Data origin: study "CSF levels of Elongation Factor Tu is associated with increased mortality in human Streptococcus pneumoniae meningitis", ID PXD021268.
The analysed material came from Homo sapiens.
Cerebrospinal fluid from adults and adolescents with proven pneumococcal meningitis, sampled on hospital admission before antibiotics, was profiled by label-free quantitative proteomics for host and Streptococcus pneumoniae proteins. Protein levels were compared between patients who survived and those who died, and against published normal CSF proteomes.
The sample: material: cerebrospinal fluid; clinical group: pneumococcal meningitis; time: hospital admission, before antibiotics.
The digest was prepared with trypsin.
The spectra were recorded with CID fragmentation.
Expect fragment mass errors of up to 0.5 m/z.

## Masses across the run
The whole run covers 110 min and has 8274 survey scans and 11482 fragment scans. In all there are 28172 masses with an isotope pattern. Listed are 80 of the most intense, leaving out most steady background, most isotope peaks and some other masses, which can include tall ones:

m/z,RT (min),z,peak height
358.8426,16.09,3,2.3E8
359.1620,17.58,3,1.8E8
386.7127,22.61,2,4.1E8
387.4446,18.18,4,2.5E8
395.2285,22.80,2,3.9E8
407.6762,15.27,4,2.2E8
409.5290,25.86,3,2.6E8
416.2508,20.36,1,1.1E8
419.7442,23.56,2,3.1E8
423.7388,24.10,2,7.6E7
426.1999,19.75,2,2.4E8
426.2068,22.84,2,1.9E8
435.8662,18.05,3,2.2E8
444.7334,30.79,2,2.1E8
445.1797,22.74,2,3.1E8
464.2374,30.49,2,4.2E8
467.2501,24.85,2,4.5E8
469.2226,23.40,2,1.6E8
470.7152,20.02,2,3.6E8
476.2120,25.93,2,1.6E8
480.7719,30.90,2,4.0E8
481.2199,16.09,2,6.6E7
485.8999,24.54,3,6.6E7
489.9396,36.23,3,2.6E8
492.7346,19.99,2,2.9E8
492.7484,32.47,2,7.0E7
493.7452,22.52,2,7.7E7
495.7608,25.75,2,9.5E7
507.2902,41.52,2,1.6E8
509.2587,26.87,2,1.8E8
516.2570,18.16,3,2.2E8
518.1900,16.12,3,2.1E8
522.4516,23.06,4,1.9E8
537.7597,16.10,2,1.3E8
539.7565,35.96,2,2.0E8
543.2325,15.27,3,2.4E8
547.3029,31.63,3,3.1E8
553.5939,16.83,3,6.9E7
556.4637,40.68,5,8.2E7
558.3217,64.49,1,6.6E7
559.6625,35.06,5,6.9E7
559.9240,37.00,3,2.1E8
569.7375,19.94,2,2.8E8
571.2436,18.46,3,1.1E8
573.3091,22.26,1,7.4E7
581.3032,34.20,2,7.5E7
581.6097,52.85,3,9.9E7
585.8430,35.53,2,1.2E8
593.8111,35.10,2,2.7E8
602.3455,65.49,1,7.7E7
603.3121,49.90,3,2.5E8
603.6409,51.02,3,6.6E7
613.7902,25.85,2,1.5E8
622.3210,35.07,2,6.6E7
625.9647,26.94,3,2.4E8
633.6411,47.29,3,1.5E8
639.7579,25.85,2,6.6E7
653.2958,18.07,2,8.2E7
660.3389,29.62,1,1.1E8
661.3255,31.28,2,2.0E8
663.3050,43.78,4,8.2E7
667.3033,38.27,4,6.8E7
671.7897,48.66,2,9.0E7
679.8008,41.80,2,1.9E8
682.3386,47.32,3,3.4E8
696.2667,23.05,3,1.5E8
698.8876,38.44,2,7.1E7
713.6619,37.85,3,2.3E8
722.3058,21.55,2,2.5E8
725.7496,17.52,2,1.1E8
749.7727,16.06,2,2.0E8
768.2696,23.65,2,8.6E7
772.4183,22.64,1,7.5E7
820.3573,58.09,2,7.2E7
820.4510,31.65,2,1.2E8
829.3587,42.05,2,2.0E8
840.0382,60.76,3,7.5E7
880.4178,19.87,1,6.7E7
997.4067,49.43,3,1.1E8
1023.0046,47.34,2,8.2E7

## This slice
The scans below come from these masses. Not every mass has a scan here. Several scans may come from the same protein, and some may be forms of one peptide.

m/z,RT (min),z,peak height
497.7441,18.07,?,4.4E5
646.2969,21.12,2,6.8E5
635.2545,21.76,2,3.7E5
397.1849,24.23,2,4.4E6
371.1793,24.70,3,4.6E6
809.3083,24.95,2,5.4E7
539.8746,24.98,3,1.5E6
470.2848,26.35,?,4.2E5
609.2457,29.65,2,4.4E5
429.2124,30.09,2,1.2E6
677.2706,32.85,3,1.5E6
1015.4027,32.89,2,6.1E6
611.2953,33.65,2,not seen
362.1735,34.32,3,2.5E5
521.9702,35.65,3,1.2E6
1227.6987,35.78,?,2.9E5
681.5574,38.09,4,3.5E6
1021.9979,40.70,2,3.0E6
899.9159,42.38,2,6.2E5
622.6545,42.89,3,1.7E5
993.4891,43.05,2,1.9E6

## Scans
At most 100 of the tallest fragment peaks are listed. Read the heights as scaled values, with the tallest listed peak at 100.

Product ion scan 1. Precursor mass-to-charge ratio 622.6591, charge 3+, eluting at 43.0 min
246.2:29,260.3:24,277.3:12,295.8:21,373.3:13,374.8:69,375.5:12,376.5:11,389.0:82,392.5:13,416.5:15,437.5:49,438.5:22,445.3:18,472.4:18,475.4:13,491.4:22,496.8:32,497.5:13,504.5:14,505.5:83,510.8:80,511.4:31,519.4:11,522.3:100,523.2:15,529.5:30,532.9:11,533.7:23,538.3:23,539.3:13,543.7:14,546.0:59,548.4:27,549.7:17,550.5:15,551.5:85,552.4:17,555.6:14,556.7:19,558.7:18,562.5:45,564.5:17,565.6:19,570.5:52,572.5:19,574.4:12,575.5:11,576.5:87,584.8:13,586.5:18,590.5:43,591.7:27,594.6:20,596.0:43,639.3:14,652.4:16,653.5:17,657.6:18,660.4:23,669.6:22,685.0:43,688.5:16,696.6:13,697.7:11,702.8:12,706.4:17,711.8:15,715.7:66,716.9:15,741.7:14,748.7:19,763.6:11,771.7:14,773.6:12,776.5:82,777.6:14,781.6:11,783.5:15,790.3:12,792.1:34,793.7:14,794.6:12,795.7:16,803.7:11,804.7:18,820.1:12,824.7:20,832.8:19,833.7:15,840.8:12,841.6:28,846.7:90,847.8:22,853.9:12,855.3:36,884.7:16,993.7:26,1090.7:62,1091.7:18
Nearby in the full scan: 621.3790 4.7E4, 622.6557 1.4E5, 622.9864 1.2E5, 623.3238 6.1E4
Matched peaks: none made
Top candidate: none found

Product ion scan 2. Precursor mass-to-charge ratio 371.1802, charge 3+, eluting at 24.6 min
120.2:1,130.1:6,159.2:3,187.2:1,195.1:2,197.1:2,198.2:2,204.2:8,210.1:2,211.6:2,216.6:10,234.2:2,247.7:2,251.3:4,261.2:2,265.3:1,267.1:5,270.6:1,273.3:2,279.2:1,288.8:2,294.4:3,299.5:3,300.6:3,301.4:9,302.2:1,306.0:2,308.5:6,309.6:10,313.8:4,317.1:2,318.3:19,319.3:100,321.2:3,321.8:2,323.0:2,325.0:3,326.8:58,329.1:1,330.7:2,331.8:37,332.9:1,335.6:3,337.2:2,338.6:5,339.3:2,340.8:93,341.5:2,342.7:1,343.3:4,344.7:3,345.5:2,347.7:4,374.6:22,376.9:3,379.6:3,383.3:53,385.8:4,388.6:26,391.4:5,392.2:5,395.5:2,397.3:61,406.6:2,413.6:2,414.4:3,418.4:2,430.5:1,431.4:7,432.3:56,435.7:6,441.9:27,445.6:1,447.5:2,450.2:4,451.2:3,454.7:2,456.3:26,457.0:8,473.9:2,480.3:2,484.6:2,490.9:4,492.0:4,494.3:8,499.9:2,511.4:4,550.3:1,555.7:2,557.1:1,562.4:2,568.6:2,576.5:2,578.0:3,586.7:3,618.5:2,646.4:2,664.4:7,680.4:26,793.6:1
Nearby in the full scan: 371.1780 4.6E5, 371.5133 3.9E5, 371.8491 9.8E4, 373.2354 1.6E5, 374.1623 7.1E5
Matched peaks:
| m/z | ion |
|---|---|
| 204.2 | y2 +GK |
| 319.3 | y3 +D |
| 432.3 | y4 +L |
| 318.3 | b3 +IM(+15.99)G |
| 680.4 | b7 |
| 340.8 | b7²⁺ |
| 397.3 | b8²⁺ +L |
| 331.8 | b7-H2O²⁺ |
Top candidate: IM(+15.99)GASGFLDGK [75%]

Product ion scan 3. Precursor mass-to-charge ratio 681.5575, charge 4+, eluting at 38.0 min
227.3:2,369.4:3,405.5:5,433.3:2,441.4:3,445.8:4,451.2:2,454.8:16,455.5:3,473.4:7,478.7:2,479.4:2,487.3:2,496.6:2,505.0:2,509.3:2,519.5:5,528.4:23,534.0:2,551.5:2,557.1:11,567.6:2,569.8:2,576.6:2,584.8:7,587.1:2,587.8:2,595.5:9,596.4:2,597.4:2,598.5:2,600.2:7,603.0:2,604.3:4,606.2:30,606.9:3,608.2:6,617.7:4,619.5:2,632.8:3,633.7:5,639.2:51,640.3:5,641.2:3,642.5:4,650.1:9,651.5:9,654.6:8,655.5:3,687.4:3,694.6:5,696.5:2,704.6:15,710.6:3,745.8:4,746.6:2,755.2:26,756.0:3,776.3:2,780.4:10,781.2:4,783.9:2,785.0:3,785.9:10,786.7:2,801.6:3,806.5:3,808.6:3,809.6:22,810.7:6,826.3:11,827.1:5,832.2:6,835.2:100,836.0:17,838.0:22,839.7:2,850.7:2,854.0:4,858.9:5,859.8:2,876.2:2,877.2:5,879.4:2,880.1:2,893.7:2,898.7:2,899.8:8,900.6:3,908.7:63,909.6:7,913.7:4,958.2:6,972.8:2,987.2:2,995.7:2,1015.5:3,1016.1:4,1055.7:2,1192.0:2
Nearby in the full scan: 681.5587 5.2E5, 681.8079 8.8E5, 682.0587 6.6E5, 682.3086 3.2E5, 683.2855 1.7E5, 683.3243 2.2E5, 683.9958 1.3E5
Matched peaks: none made
Top candidate: unassigned

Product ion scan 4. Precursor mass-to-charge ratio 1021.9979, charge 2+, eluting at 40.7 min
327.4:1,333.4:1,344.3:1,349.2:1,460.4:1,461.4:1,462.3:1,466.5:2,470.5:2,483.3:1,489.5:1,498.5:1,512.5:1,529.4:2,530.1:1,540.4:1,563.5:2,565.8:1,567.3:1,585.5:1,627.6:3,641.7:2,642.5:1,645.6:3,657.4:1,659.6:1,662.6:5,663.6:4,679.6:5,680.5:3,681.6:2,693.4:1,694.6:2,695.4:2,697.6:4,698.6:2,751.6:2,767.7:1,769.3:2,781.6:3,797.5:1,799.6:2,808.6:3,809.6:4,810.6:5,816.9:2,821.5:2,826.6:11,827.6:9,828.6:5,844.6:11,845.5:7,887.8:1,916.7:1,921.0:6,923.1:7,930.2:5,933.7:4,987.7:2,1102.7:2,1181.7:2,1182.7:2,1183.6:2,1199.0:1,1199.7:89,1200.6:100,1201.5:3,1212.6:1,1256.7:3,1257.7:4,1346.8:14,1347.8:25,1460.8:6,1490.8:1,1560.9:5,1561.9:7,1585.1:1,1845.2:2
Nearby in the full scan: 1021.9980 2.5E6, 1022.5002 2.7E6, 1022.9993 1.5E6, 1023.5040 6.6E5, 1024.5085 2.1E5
Matched peaks:
| m/z | ion |
|---|---|
| 1199.7 | y11 |
| 1346.8 | y12 +F |
| 1560.9 | y14 +TL |
| 697.6 | b7 |
| 844.6 | b8 +F |
| 1181.7 | y11-H2O |
| 679.6 | b7-H2O |
| 826.6 | b8-H2O |
| 698.6 | b7+i |
| 845.5 | b8+i |
Top candidate: ANPTVTLFPPSSEELQANK [90%]

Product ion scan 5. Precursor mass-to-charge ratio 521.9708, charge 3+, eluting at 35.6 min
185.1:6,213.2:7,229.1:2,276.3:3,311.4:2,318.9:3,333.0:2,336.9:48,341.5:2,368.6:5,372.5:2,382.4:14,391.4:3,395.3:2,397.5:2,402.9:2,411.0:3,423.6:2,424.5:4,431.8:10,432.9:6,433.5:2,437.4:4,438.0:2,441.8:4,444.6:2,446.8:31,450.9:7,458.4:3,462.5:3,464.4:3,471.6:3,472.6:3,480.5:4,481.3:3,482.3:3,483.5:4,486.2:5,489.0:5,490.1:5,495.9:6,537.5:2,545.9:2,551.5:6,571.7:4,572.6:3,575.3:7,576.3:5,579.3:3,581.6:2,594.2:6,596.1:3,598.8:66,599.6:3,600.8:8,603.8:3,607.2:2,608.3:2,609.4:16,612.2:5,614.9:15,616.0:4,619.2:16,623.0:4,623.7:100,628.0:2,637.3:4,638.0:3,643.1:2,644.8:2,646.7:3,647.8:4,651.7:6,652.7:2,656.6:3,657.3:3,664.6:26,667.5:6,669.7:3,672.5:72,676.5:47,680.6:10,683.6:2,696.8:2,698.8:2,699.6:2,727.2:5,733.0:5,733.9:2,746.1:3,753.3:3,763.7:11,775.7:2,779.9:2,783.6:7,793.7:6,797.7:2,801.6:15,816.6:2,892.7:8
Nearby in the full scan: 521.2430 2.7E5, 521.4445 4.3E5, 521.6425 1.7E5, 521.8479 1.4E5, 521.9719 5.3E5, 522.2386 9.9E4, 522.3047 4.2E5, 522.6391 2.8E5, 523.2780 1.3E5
Matched peaks:
| m/z | ion |
|---|---|
| 575.3 | y5 |
| 672.5 | y6 +P |
| 336.9 | y6²⁺ |
| 801.6 | y7 +E |
| 676.5 | y12²⁺ |
| 213.2 | b2 +VI |
| 664.6 | b6 |
| 763.7 | b7 +V |
| 382.4 | b7²⁺ |
| 892.7 | b8 +E |
| 446.8 | b8²⁺ |
Top candidate: VIKPLLVEPEGLEK [99%]

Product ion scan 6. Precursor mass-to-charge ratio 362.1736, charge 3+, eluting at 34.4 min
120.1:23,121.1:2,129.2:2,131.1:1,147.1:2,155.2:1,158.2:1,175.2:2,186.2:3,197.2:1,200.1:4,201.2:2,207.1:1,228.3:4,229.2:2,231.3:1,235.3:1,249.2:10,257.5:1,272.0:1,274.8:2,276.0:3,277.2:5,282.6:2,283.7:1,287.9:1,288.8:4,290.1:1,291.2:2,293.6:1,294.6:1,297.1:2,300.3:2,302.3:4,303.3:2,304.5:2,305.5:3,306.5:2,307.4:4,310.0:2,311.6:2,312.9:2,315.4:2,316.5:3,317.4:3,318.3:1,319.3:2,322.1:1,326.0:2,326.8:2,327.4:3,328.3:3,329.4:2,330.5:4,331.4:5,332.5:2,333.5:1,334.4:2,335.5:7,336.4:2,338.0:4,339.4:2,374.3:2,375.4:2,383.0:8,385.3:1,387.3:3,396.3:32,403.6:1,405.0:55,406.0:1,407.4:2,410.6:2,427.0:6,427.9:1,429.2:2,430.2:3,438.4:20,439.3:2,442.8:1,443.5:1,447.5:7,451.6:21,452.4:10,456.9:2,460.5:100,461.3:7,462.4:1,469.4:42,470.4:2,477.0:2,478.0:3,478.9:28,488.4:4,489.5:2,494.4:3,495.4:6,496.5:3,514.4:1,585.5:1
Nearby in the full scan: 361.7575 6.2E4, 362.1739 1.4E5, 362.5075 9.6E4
Matched peaks: none made
Top candidate: unidentified

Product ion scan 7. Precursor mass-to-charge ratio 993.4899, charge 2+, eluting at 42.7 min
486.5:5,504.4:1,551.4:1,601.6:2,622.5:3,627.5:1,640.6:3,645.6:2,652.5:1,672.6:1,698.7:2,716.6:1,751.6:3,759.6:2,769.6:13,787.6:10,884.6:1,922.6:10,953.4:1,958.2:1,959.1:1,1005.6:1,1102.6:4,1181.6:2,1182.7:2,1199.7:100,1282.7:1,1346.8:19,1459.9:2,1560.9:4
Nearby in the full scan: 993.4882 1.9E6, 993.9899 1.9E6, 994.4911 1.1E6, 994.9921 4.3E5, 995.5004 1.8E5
Matched peaks:
| m/z | ion |
|---|---|
| 1102.6 | y10 |
| 1199.7 | y11 +P |
| 1346.8 | y12 +F |
| 1560.9 | y14 +TL |
| 922.6 | y17²⁺ +PSV |
| 640.6 | b7 |
| 787.6 | b8 +F |
| 884.6 | b9 +P |
| 1181.6 | y11-H2O |
| 622.5 | b7-H2O |
| 769.6 | b8-H2O |
| 759.6 | a8 |
Top candidate: AAPSVTLFPPSSEELQANK [90%]

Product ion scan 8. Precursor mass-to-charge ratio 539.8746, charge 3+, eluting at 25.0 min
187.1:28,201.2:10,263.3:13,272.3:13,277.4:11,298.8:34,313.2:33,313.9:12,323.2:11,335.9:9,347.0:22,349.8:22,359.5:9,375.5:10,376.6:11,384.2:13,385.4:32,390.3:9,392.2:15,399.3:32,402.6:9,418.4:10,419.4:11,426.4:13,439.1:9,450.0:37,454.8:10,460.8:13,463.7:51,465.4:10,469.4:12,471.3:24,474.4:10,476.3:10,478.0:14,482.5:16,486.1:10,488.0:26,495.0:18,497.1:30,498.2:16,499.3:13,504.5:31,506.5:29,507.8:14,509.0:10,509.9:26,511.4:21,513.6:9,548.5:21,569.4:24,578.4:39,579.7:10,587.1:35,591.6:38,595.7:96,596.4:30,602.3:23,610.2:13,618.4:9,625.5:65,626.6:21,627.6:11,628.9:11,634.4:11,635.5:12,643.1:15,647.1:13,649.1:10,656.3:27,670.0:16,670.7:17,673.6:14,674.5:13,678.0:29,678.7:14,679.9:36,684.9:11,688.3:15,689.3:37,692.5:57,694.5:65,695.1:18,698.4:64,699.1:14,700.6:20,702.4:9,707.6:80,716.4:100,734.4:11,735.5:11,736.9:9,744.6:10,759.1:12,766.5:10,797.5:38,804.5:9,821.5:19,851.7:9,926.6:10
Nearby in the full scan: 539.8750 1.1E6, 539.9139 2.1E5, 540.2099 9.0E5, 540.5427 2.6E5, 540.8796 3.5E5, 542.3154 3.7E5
Matched peaks:
| m/z | ion |
|---|---|
| 692.5 | y6 |
| 821.5 | y7 +E |
| 385.4 | b3 +SHC(+57.02) |
| 569.4 | b5 +IA |
| 698.4 | b6 +E |
| 797.5 | b7 +V |
| 399.3 | b7²⁺ |
| 926.6 | b8 +E |
| 643.1 | b11²⁺ +NDE |
| 716.4 | b12²⁺ +M(+15.99) |
| 578.4 | y5 or b10²⁺ |
Top candidate: SHC(+57.02)IAEVENDEM(+15.99)PA [99%]

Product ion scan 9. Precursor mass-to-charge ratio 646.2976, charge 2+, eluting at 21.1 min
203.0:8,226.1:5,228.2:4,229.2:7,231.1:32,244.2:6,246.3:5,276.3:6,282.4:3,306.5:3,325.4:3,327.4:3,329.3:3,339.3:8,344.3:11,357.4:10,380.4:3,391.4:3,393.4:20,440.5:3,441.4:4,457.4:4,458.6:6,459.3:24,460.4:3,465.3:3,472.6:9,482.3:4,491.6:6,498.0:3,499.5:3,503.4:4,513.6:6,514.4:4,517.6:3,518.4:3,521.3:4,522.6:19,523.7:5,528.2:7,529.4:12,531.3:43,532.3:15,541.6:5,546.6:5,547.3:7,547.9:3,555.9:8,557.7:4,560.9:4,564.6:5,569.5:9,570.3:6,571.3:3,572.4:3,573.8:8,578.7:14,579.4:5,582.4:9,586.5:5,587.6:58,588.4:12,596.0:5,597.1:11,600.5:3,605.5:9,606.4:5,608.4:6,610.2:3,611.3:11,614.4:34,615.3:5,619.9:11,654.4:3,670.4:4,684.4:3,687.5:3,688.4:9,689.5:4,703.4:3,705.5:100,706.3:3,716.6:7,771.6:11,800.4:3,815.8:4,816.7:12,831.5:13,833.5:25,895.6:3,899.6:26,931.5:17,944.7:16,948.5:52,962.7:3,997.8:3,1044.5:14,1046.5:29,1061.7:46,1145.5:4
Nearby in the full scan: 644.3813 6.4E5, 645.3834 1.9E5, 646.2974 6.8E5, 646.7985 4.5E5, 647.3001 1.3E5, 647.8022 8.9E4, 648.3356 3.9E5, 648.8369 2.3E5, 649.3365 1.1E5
Matched peaks:
| m/z | ion |
|---|---|
| 246.3 | y2 +QV |
| 393.4 | y3 +M(+15.99) |
| 521.3 | y4 +Q |
| 608.4 | y5 +S |
| 705.5 | y6 +P |
| 833.5 | y7 +K |
| 948.5 | y8 +D |
| 1061.7 | y9 +I |
| 531.3 | y9²⁺ |
| 231.1 | b2 +TE |
| 344.3 | b3 +I |
| 459.3 | b4 +D |
| 587.6 | b5 +K |
| 684.4 | b6 +P |
| 771.6 | b7 +S |
| 899.6 | b8 +Q |
| 1046.5 | b9 +M(+15.99) |
| 228.2 | y2-H2O |
| 229.2 | y2-NH3 |
| 503.4 | y4-H2O |
| 687.5 | y6-H2O |
| 688.4 | y6-NH3 |
| 931.5 | y8-NH3 |
| 1044.5 | y9-NH3 |
| 522.6 | y9-H2O²⁺ |
| 460.4 | b4+i |
| 588.4 | b5+i |
| 689.5 | y6-NH3+i |
| 706.3 | y6+i |
Top candidate: TEIDKPSQM(+15.99)QV [99%]

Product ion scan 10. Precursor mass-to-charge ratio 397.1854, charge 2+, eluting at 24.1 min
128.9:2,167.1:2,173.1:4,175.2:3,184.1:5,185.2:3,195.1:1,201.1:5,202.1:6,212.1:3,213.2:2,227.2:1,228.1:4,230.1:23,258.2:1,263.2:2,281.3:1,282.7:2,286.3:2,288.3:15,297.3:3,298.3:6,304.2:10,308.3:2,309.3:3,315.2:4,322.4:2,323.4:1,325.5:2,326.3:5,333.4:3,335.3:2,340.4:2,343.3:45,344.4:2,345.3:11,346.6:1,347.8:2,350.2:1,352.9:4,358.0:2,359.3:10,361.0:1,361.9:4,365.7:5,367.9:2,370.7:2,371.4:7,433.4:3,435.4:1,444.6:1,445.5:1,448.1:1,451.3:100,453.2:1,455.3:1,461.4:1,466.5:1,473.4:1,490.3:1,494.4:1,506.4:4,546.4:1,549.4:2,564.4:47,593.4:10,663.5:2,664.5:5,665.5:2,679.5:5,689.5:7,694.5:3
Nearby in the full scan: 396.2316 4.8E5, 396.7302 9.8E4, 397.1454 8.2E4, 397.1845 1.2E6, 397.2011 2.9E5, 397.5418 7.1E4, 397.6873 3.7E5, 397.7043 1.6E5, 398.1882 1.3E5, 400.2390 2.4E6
Matched peaks:
| m/z | ion |
|---|---|
| 175.2 | y1 +R |
| 359.3 | y3 +SP |
| 506.4 | y4 +F |
| 593.4 | y5 +S |
| 297.3 | y5²⁺ |
| 664.5 | y6 +A |
| 201.1 | b2 +EA |
| 288.3 | b3 +S |
| 173.1 | a2 |
| 665.5 | y6+i |
Top candidate: EASFSPR [40%]

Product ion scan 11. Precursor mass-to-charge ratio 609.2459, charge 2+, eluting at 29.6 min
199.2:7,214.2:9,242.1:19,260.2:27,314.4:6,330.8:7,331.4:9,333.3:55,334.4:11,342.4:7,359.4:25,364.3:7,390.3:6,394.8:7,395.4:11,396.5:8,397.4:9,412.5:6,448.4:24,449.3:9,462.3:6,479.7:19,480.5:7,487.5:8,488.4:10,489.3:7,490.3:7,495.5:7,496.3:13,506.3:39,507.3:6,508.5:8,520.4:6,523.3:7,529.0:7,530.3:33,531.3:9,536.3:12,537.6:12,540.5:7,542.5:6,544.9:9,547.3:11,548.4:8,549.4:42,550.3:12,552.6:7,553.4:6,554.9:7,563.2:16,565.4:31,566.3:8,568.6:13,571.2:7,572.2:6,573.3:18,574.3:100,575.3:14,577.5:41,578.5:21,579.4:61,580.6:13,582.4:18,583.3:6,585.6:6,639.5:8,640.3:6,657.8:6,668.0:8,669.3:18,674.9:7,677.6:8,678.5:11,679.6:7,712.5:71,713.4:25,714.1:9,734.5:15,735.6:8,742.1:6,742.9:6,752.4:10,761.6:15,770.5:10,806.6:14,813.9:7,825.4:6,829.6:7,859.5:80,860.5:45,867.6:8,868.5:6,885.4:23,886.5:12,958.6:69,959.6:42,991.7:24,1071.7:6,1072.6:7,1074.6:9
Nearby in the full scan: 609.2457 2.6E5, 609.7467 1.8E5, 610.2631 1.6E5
Matched peaks:
| m/z | ion |
|---|---|
| 333.3 | y2 +WK |
| 448.4 | y3 +D |
| 549.4 | y4 +T |
| 712.5 | y5 +Y |
| 859.5 | y6 +M(+15.99) |
| 958.6 | y7 +V |
| 537.6 | y8²⁺ +D |
| 260.2 | b2 +(+57.02)-SD |
| 359.4 | b3 +V |
| 506.3 | b4 +M(+15.99) |
| 669.3 | b5 +Y |
| 770.5 | b6 +T |
| 885.4 | b7 +D |
| 752.4 | b6-H2O |
| 449.3 | y3+i |
| 507.3 | b4+i |
| 550.3 | y4+i |
| 713.4 | y5+i |
| 860.5 | y6+i |
| 886.5 | b7+i |
| 959.6 | y7+i |
Top candidate: (+57.02)-SDVM(+15.99)YTDWK [50%]; SD(+57.02)VM(+15.99)YTDWK [20%]

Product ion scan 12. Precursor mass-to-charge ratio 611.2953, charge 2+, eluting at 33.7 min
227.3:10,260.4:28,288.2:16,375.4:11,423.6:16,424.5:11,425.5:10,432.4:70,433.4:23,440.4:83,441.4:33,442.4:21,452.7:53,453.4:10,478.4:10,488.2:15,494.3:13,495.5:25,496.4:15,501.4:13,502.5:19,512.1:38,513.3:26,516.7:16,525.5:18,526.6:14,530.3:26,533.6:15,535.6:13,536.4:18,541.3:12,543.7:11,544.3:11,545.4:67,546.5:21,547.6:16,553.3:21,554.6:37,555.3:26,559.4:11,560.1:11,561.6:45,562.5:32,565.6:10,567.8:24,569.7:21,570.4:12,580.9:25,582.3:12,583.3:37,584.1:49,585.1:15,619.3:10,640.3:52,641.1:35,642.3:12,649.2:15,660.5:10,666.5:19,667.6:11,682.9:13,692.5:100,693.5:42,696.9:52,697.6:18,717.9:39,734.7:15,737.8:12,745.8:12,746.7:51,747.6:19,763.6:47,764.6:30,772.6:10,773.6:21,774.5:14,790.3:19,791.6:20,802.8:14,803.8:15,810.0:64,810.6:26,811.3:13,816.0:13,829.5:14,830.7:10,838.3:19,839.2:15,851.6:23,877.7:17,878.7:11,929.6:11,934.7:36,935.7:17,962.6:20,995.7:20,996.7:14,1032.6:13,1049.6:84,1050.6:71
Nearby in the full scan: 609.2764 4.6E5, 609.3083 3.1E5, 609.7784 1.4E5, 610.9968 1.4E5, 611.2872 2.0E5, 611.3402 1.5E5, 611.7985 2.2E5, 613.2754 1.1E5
Matched peaks:
| m/z | ion |
|---|---|
| 260.4 | y2 +IK |
| 375.4 | y3 +D |
| 432.4 | y4 +G |
| 545.4 | y5 +I |
| 692.5 | y6 +F |
| 763.6 | y7 +A |
| 877.7 | y8 +N |
| 934.7 | y9 +G |
| 1049.6 | y10 +D |
| 525.5 | y10²⁺ |
| 288.2 | b3 +TAD |
| 530.3 | b6 +GNA |
| 962.6 | b10 |
| 1032.6 | y10-NH3 |
| 829.5 | b9-H2O |
| 433.4 | y4+i |
| 546.5 | y5+i |
| 693.5 | y6+i |
| 764.6 | y7+i |
| 878.7 | y8+i |
| 935.7 | y9+i |
| 1050.6 | y10+i |
Top candidate: TADGNAFIGDIK [99%]

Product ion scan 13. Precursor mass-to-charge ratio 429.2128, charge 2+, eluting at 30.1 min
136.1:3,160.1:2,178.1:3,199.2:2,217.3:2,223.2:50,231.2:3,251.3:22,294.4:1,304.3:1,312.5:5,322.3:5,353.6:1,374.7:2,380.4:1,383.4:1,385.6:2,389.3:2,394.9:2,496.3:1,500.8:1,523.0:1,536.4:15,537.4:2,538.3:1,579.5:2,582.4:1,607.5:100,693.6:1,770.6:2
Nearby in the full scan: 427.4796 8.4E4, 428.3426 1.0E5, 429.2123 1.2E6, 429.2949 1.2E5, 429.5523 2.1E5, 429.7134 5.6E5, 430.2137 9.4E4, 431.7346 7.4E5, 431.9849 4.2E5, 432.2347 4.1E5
Matched peaks:
| m/z | ion |
|---|---|
| 389.3 | y3 +LEK |
| 536.4 | y4 +F |
| 607.5 | y5 +A |
| 770.6 | y6 +Y |
| 251.3 | b2 +SY |
| 322.3 | b3 +A |
| 582.4 | b5 +FL |
| 223.2 | a2 |
| 136.1 | imm. Y |
| 537.4 | y4+i |
Top candidate: SYAFLEK [99%]

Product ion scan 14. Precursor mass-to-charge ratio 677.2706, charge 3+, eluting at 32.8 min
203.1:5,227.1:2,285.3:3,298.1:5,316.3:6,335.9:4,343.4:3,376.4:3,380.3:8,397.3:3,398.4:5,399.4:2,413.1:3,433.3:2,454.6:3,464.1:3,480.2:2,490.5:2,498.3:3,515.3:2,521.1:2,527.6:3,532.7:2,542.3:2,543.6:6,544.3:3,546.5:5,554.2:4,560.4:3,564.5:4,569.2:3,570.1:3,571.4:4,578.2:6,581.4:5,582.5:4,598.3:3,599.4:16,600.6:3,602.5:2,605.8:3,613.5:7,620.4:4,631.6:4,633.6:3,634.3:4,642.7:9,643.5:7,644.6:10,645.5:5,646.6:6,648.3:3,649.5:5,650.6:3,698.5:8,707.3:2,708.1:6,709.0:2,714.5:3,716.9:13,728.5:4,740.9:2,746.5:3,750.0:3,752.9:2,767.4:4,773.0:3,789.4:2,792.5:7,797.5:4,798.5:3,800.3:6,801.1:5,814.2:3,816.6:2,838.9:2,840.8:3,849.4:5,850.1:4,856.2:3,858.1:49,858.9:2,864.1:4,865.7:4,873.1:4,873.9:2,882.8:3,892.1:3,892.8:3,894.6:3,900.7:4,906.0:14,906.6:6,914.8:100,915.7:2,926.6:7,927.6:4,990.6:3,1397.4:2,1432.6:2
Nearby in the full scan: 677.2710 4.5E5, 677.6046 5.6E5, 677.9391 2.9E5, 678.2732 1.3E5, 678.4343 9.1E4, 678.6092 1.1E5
Relative to scan 8, the neutral mass is about 412.19 Da heavier. The peaks in common include scan 8's b6, b7, b8 and b11²⁺.
Matched peaks:
| m/z | ion |
|---|---|
| 203.1 | y2 +PS |
| 316.3 | y3 +L |
| 599.4 | y6 +PAD |
| 746.5 | y7 +M(+15.99) |
| 990.6 | y9 +DE |
| 498.3 | b4 |
| 698.5 | b6 +AE |
| 797.5 | b7 +V |
| 926.6 | b8 +E |
| 642.7 | b11²⁺ +NDE |
| 858.1 | b15²⁺ |
| 914.8 | b16²⁺ +L |
| 927.6 | b8+i |
Top candidate: SHC(+57.02)IAEVENDEM(+15.99)PADLPS [98%]

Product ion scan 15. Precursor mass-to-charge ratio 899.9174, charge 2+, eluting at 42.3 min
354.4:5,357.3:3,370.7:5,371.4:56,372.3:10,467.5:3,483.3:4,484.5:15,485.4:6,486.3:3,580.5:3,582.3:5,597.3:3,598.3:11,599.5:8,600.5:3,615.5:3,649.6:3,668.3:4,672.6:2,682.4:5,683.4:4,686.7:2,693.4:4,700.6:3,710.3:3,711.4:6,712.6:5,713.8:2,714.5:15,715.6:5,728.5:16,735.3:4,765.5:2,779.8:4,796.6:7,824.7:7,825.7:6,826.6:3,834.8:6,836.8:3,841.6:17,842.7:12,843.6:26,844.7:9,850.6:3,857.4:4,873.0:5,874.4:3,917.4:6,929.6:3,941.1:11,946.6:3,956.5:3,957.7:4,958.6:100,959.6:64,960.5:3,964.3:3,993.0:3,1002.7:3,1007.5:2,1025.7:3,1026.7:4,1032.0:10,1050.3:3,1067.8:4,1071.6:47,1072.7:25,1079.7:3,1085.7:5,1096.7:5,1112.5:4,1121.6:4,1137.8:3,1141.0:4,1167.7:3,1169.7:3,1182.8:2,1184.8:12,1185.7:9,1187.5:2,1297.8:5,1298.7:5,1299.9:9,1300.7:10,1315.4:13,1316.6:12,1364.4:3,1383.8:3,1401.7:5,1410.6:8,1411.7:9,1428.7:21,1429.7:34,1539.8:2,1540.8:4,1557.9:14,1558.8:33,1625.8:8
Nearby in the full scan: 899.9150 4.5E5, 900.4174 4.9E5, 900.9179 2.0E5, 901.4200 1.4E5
Matched peaks:
| m/z | ion |
|---|---|
| 484.5 | y4 |
| 714.5 | y6 +DD |
| 958.6 | y8 +DE |
| 1071.6 | y9 +I |
| 1184.8 | y10 +L |
| 1299.9 | y11 +D |
| 1557.9 | y13 +EE |
| 615.5 | b5 |
| 728.5 | b6 +L |
| 841.6 | b7 +I |
| 956.5 | b8 +D |
| 1085.7 | b9 +E |
| 467.5 | y4-NH3 |
| 1167.7 | y10-NH3 |
| 1539.8 | y13-H2O |
| 1540.8 | y13-NH3 |
| 483.3 | b4-NH3 |
| 597.3 | b5-H2O |
| 598.3 | b5-NH3 |
| 711.4 | b6-NH3 |
| 824.7 | b7-NH3 |
| 1182.8 | b10-H2O |
| 1297.8 | b11-H2O |
| 700.6 | a6 |
| 371.4 | y3 or b3 |
| 843.6 | y7 or y14²⁺ |
| 1410.6 | b12-H2O or y12-H2O |
| 1411.7 | b12-NH3 or y12-NH3 |
| 1428.7 | b12 or y12 |
| 485.4 | y4+i |
| 715.6 | y6+i |
| 842.7 | b7+i |
| 959.6 | y8+i |
| 1072.7 | y9+i |
| 1185.7 | y10+i |
Top candidate: LQEEDLIDEDDIPVR [99%]

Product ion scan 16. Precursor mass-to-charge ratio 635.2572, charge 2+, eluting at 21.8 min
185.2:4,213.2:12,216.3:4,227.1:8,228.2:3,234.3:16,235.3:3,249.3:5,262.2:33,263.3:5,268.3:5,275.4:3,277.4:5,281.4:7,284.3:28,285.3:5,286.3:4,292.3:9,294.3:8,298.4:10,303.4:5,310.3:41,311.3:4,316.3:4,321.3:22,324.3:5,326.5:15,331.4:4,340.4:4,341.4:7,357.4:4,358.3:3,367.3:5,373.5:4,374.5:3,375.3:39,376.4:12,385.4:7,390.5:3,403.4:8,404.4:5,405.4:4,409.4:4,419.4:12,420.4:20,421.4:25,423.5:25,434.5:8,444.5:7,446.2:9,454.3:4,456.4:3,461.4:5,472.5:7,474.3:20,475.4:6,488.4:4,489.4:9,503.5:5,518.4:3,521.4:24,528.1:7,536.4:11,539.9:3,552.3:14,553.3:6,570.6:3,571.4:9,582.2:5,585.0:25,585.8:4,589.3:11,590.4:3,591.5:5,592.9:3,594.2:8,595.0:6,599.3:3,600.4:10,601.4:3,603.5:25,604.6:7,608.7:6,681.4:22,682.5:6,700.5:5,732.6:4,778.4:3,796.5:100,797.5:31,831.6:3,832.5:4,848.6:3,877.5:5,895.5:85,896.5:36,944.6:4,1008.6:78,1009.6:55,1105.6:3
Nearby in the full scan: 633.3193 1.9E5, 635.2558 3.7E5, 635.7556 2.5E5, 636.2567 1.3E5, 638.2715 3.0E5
Matched peaks:
| m/z | ion |
|---|---|
| 294.3 | y2 +M(+15.99)K |
| 423.5 | y3 +E |
| 552.3 | y4 +E |
| 681.4 | y5 +E |
| 796.5 | y6 +D |
| 895.5 | y7 +V |
| 1008.6 | y8 +L |
| 585.0 | y9²⁺ +C(+57.02) |
| 262.2 | b2 +TC(+57.02) |
| 375.3 | b3 +L |
| 474.3 | b4 +V |
| 589.3 | b5 +D |
| 778.4 | y6-H2O |
| 877.5 | y7-H2O |
| 357.4 | b3-H2O |
| 456.4 | b4-H2O |
| 571.4 | b5-H2O |
| 700.5 | b6-H2O |
| 1105.6 | b9-H2O |
| 234.3 | a2 |
| 376.4 | b3+i |
| 475.4 | b4+i |
| 553.3 | y4+i |
| 590.4 | b5+i |
| 682.5 | y5+i |
| 797.5 | y6+i |
| 896.5 | y7+i |
| 1009.6 | y8+i |
Top candidate: TC(+57.02)LVDEEEM(+15.99)K [99%]

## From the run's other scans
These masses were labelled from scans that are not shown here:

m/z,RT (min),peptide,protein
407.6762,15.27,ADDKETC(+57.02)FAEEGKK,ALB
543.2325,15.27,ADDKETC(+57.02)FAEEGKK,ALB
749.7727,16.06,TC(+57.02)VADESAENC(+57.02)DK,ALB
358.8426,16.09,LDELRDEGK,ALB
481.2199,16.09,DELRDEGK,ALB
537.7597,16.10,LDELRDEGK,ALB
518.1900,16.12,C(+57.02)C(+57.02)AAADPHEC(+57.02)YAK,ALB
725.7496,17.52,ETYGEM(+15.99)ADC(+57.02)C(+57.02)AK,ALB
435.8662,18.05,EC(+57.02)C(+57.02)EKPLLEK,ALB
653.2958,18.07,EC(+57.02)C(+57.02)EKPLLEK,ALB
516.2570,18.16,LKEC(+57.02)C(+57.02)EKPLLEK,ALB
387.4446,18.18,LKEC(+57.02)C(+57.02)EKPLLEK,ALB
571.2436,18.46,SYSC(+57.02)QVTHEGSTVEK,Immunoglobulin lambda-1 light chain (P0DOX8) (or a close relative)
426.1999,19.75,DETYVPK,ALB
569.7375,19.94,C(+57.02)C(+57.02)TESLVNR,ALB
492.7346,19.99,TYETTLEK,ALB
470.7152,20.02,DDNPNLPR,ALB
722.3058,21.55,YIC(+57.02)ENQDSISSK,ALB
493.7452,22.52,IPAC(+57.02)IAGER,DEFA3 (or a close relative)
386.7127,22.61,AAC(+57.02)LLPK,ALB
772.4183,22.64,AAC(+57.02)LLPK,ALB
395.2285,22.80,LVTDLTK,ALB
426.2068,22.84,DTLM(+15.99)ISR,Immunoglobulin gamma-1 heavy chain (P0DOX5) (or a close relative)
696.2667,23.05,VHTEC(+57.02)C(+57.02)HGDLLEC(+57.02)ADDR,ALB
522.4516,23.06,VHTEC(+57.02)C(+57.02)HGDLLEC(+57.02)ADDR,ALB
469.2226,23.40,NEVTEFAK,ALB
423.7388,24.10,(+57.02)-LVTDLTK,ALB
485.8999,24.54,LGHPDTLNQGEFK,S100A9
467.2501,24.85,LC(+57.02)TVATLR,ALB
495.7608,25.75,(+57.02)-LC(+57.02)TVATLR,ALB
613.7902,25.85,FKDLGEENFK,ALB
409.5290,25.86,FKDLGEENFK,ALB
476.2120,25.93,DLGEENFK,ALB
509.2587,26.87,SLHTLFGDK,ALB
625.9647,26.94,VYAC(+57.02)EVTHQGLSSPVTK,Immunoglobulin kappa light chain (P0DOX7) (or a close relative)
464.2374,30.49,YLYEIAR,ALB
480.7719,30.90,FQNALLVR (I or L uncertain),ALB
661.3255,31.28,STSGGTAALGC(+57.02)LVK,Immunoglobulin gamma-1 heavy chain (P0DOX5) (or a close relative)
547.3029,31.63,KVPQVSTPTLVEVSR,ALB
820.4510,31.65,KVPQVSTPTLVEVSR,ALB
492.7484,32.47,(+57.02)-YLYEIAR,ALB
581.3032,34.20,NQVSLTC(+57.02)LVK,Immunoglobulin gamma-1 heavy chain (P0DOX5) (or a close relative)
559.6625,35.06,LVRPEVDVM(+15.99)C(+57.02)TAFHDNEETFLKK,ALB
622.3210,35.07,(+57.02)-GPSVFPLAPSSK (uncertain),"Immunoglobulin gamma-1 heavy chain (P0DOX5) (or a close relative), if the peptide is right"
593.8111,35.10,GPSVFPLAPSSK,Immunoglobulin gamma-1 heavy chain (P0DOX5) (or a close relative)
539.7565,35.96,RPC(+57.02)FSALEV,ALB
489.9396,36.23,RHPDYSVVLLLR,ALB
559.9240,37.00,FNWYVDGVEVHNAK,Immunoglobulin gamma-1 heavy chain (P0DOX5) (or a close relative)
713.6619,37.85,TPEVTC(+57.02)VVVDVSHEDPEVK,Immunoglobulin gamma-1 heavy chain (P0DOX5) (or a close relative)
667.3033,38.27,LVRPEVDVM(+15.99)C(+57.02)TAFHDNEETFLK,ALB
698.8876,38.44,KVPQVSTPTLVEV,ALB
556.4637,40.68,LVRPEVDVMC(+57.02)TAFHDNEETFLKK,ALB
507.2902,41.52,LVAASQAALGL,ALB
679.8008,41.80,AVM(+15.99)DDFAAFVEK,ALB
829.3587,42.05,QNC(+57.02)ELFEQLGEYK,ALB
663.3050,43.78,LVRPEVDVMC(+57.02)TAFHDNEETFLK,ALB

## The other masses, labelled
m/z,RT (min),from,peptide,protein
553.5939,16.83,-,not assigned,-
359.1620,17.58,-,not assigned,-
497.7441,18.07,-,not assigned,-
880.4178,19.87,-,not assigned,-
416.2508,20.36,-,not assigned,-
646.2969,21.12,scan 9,TEIDKPSQM(+15.99)QV,FN1
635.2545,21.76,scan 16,TC(+57.02)LVDEEEM(+15.99)K,ITIH1
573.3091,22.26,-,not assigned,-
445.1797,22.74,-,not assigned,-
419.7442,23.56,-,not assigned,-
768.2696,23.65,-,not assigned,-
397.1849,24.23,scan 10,EASFSPR (only a guess),"ITIH4, if the peptide is right"
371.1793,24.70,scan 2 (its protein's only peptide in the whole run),IM(+15.99)GASGFLDGK (uncertain),"IGFN1, if the peptide is right (rests on one peptide)"
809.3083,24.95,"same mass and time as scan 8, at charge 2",SHC(+57.02)IAEVENDEM(+15.99)PA,ALB
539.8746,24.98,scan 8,SHC(+57.02)IAEVENDEM(+15.99)PA,ALB
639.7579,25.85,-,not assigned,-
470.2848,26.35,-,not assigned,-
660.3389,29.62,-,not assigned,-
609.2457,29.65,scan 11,(+57.02)-SDVM(+15.99)YTDWK (uncertain),"ORM2, if the peptide is right"
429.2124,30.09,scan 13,SYAFLEK,ITIH4
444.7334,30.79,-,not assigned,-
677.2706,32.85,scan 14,SHC(+57.02)IAEVENDEM(+15.99)PADLPS,ALB
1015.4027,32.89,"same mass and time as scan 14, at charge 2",SHC(+57.02)IAEVENDEM(+15.99)PADLPS,ALB
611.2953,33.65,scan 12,TADGNAFIGDIK,ITIH1
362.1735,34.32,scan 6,not assigned,-
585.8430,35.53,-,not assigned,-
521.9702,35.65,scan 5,VIKPLLVEPEGLEK,A2M
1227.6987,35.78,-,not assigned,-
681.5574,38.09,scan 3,not assigned,-
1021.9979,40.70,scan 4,ANPTVTLFPPSSEELQANK,Immunoglobulin lambda-1 light chain (P0DOX8) (or a close relative)
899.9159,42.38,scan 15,LQEEDLIDEDDIPVR,C4B (or a close relative)
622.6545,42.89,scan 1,not assigned,-
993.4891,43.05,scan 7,AAPSVTLFPPSSEELQANK,IGLC2 (or a close relative)
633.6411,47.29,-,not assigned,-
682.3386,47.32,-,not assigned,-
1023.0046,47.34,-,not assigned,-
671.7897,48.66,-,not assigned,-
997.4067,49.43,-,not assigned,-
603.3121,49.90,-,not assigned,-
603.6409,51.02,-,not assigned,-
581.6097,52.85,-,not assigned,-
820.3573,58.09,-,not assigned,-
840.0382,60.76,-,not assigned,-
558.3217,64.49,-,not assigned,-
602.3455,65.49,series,"probably a PEG-type polymer or detergent, one of a series with steps of C2H4O",-

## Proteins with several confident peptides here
- Scans 8 and 14: 2 peptides of Albumin (ALB, P02768). These scans cover residues 311-328 of its 609 residues.
- Scans 12 and 16: 2 peptides of Inter-alpha-trypsin inhibitor heavy chain H1 (ITIH1, P19827). These scans cover residues 103-114 and 539-548 of its 911 residues.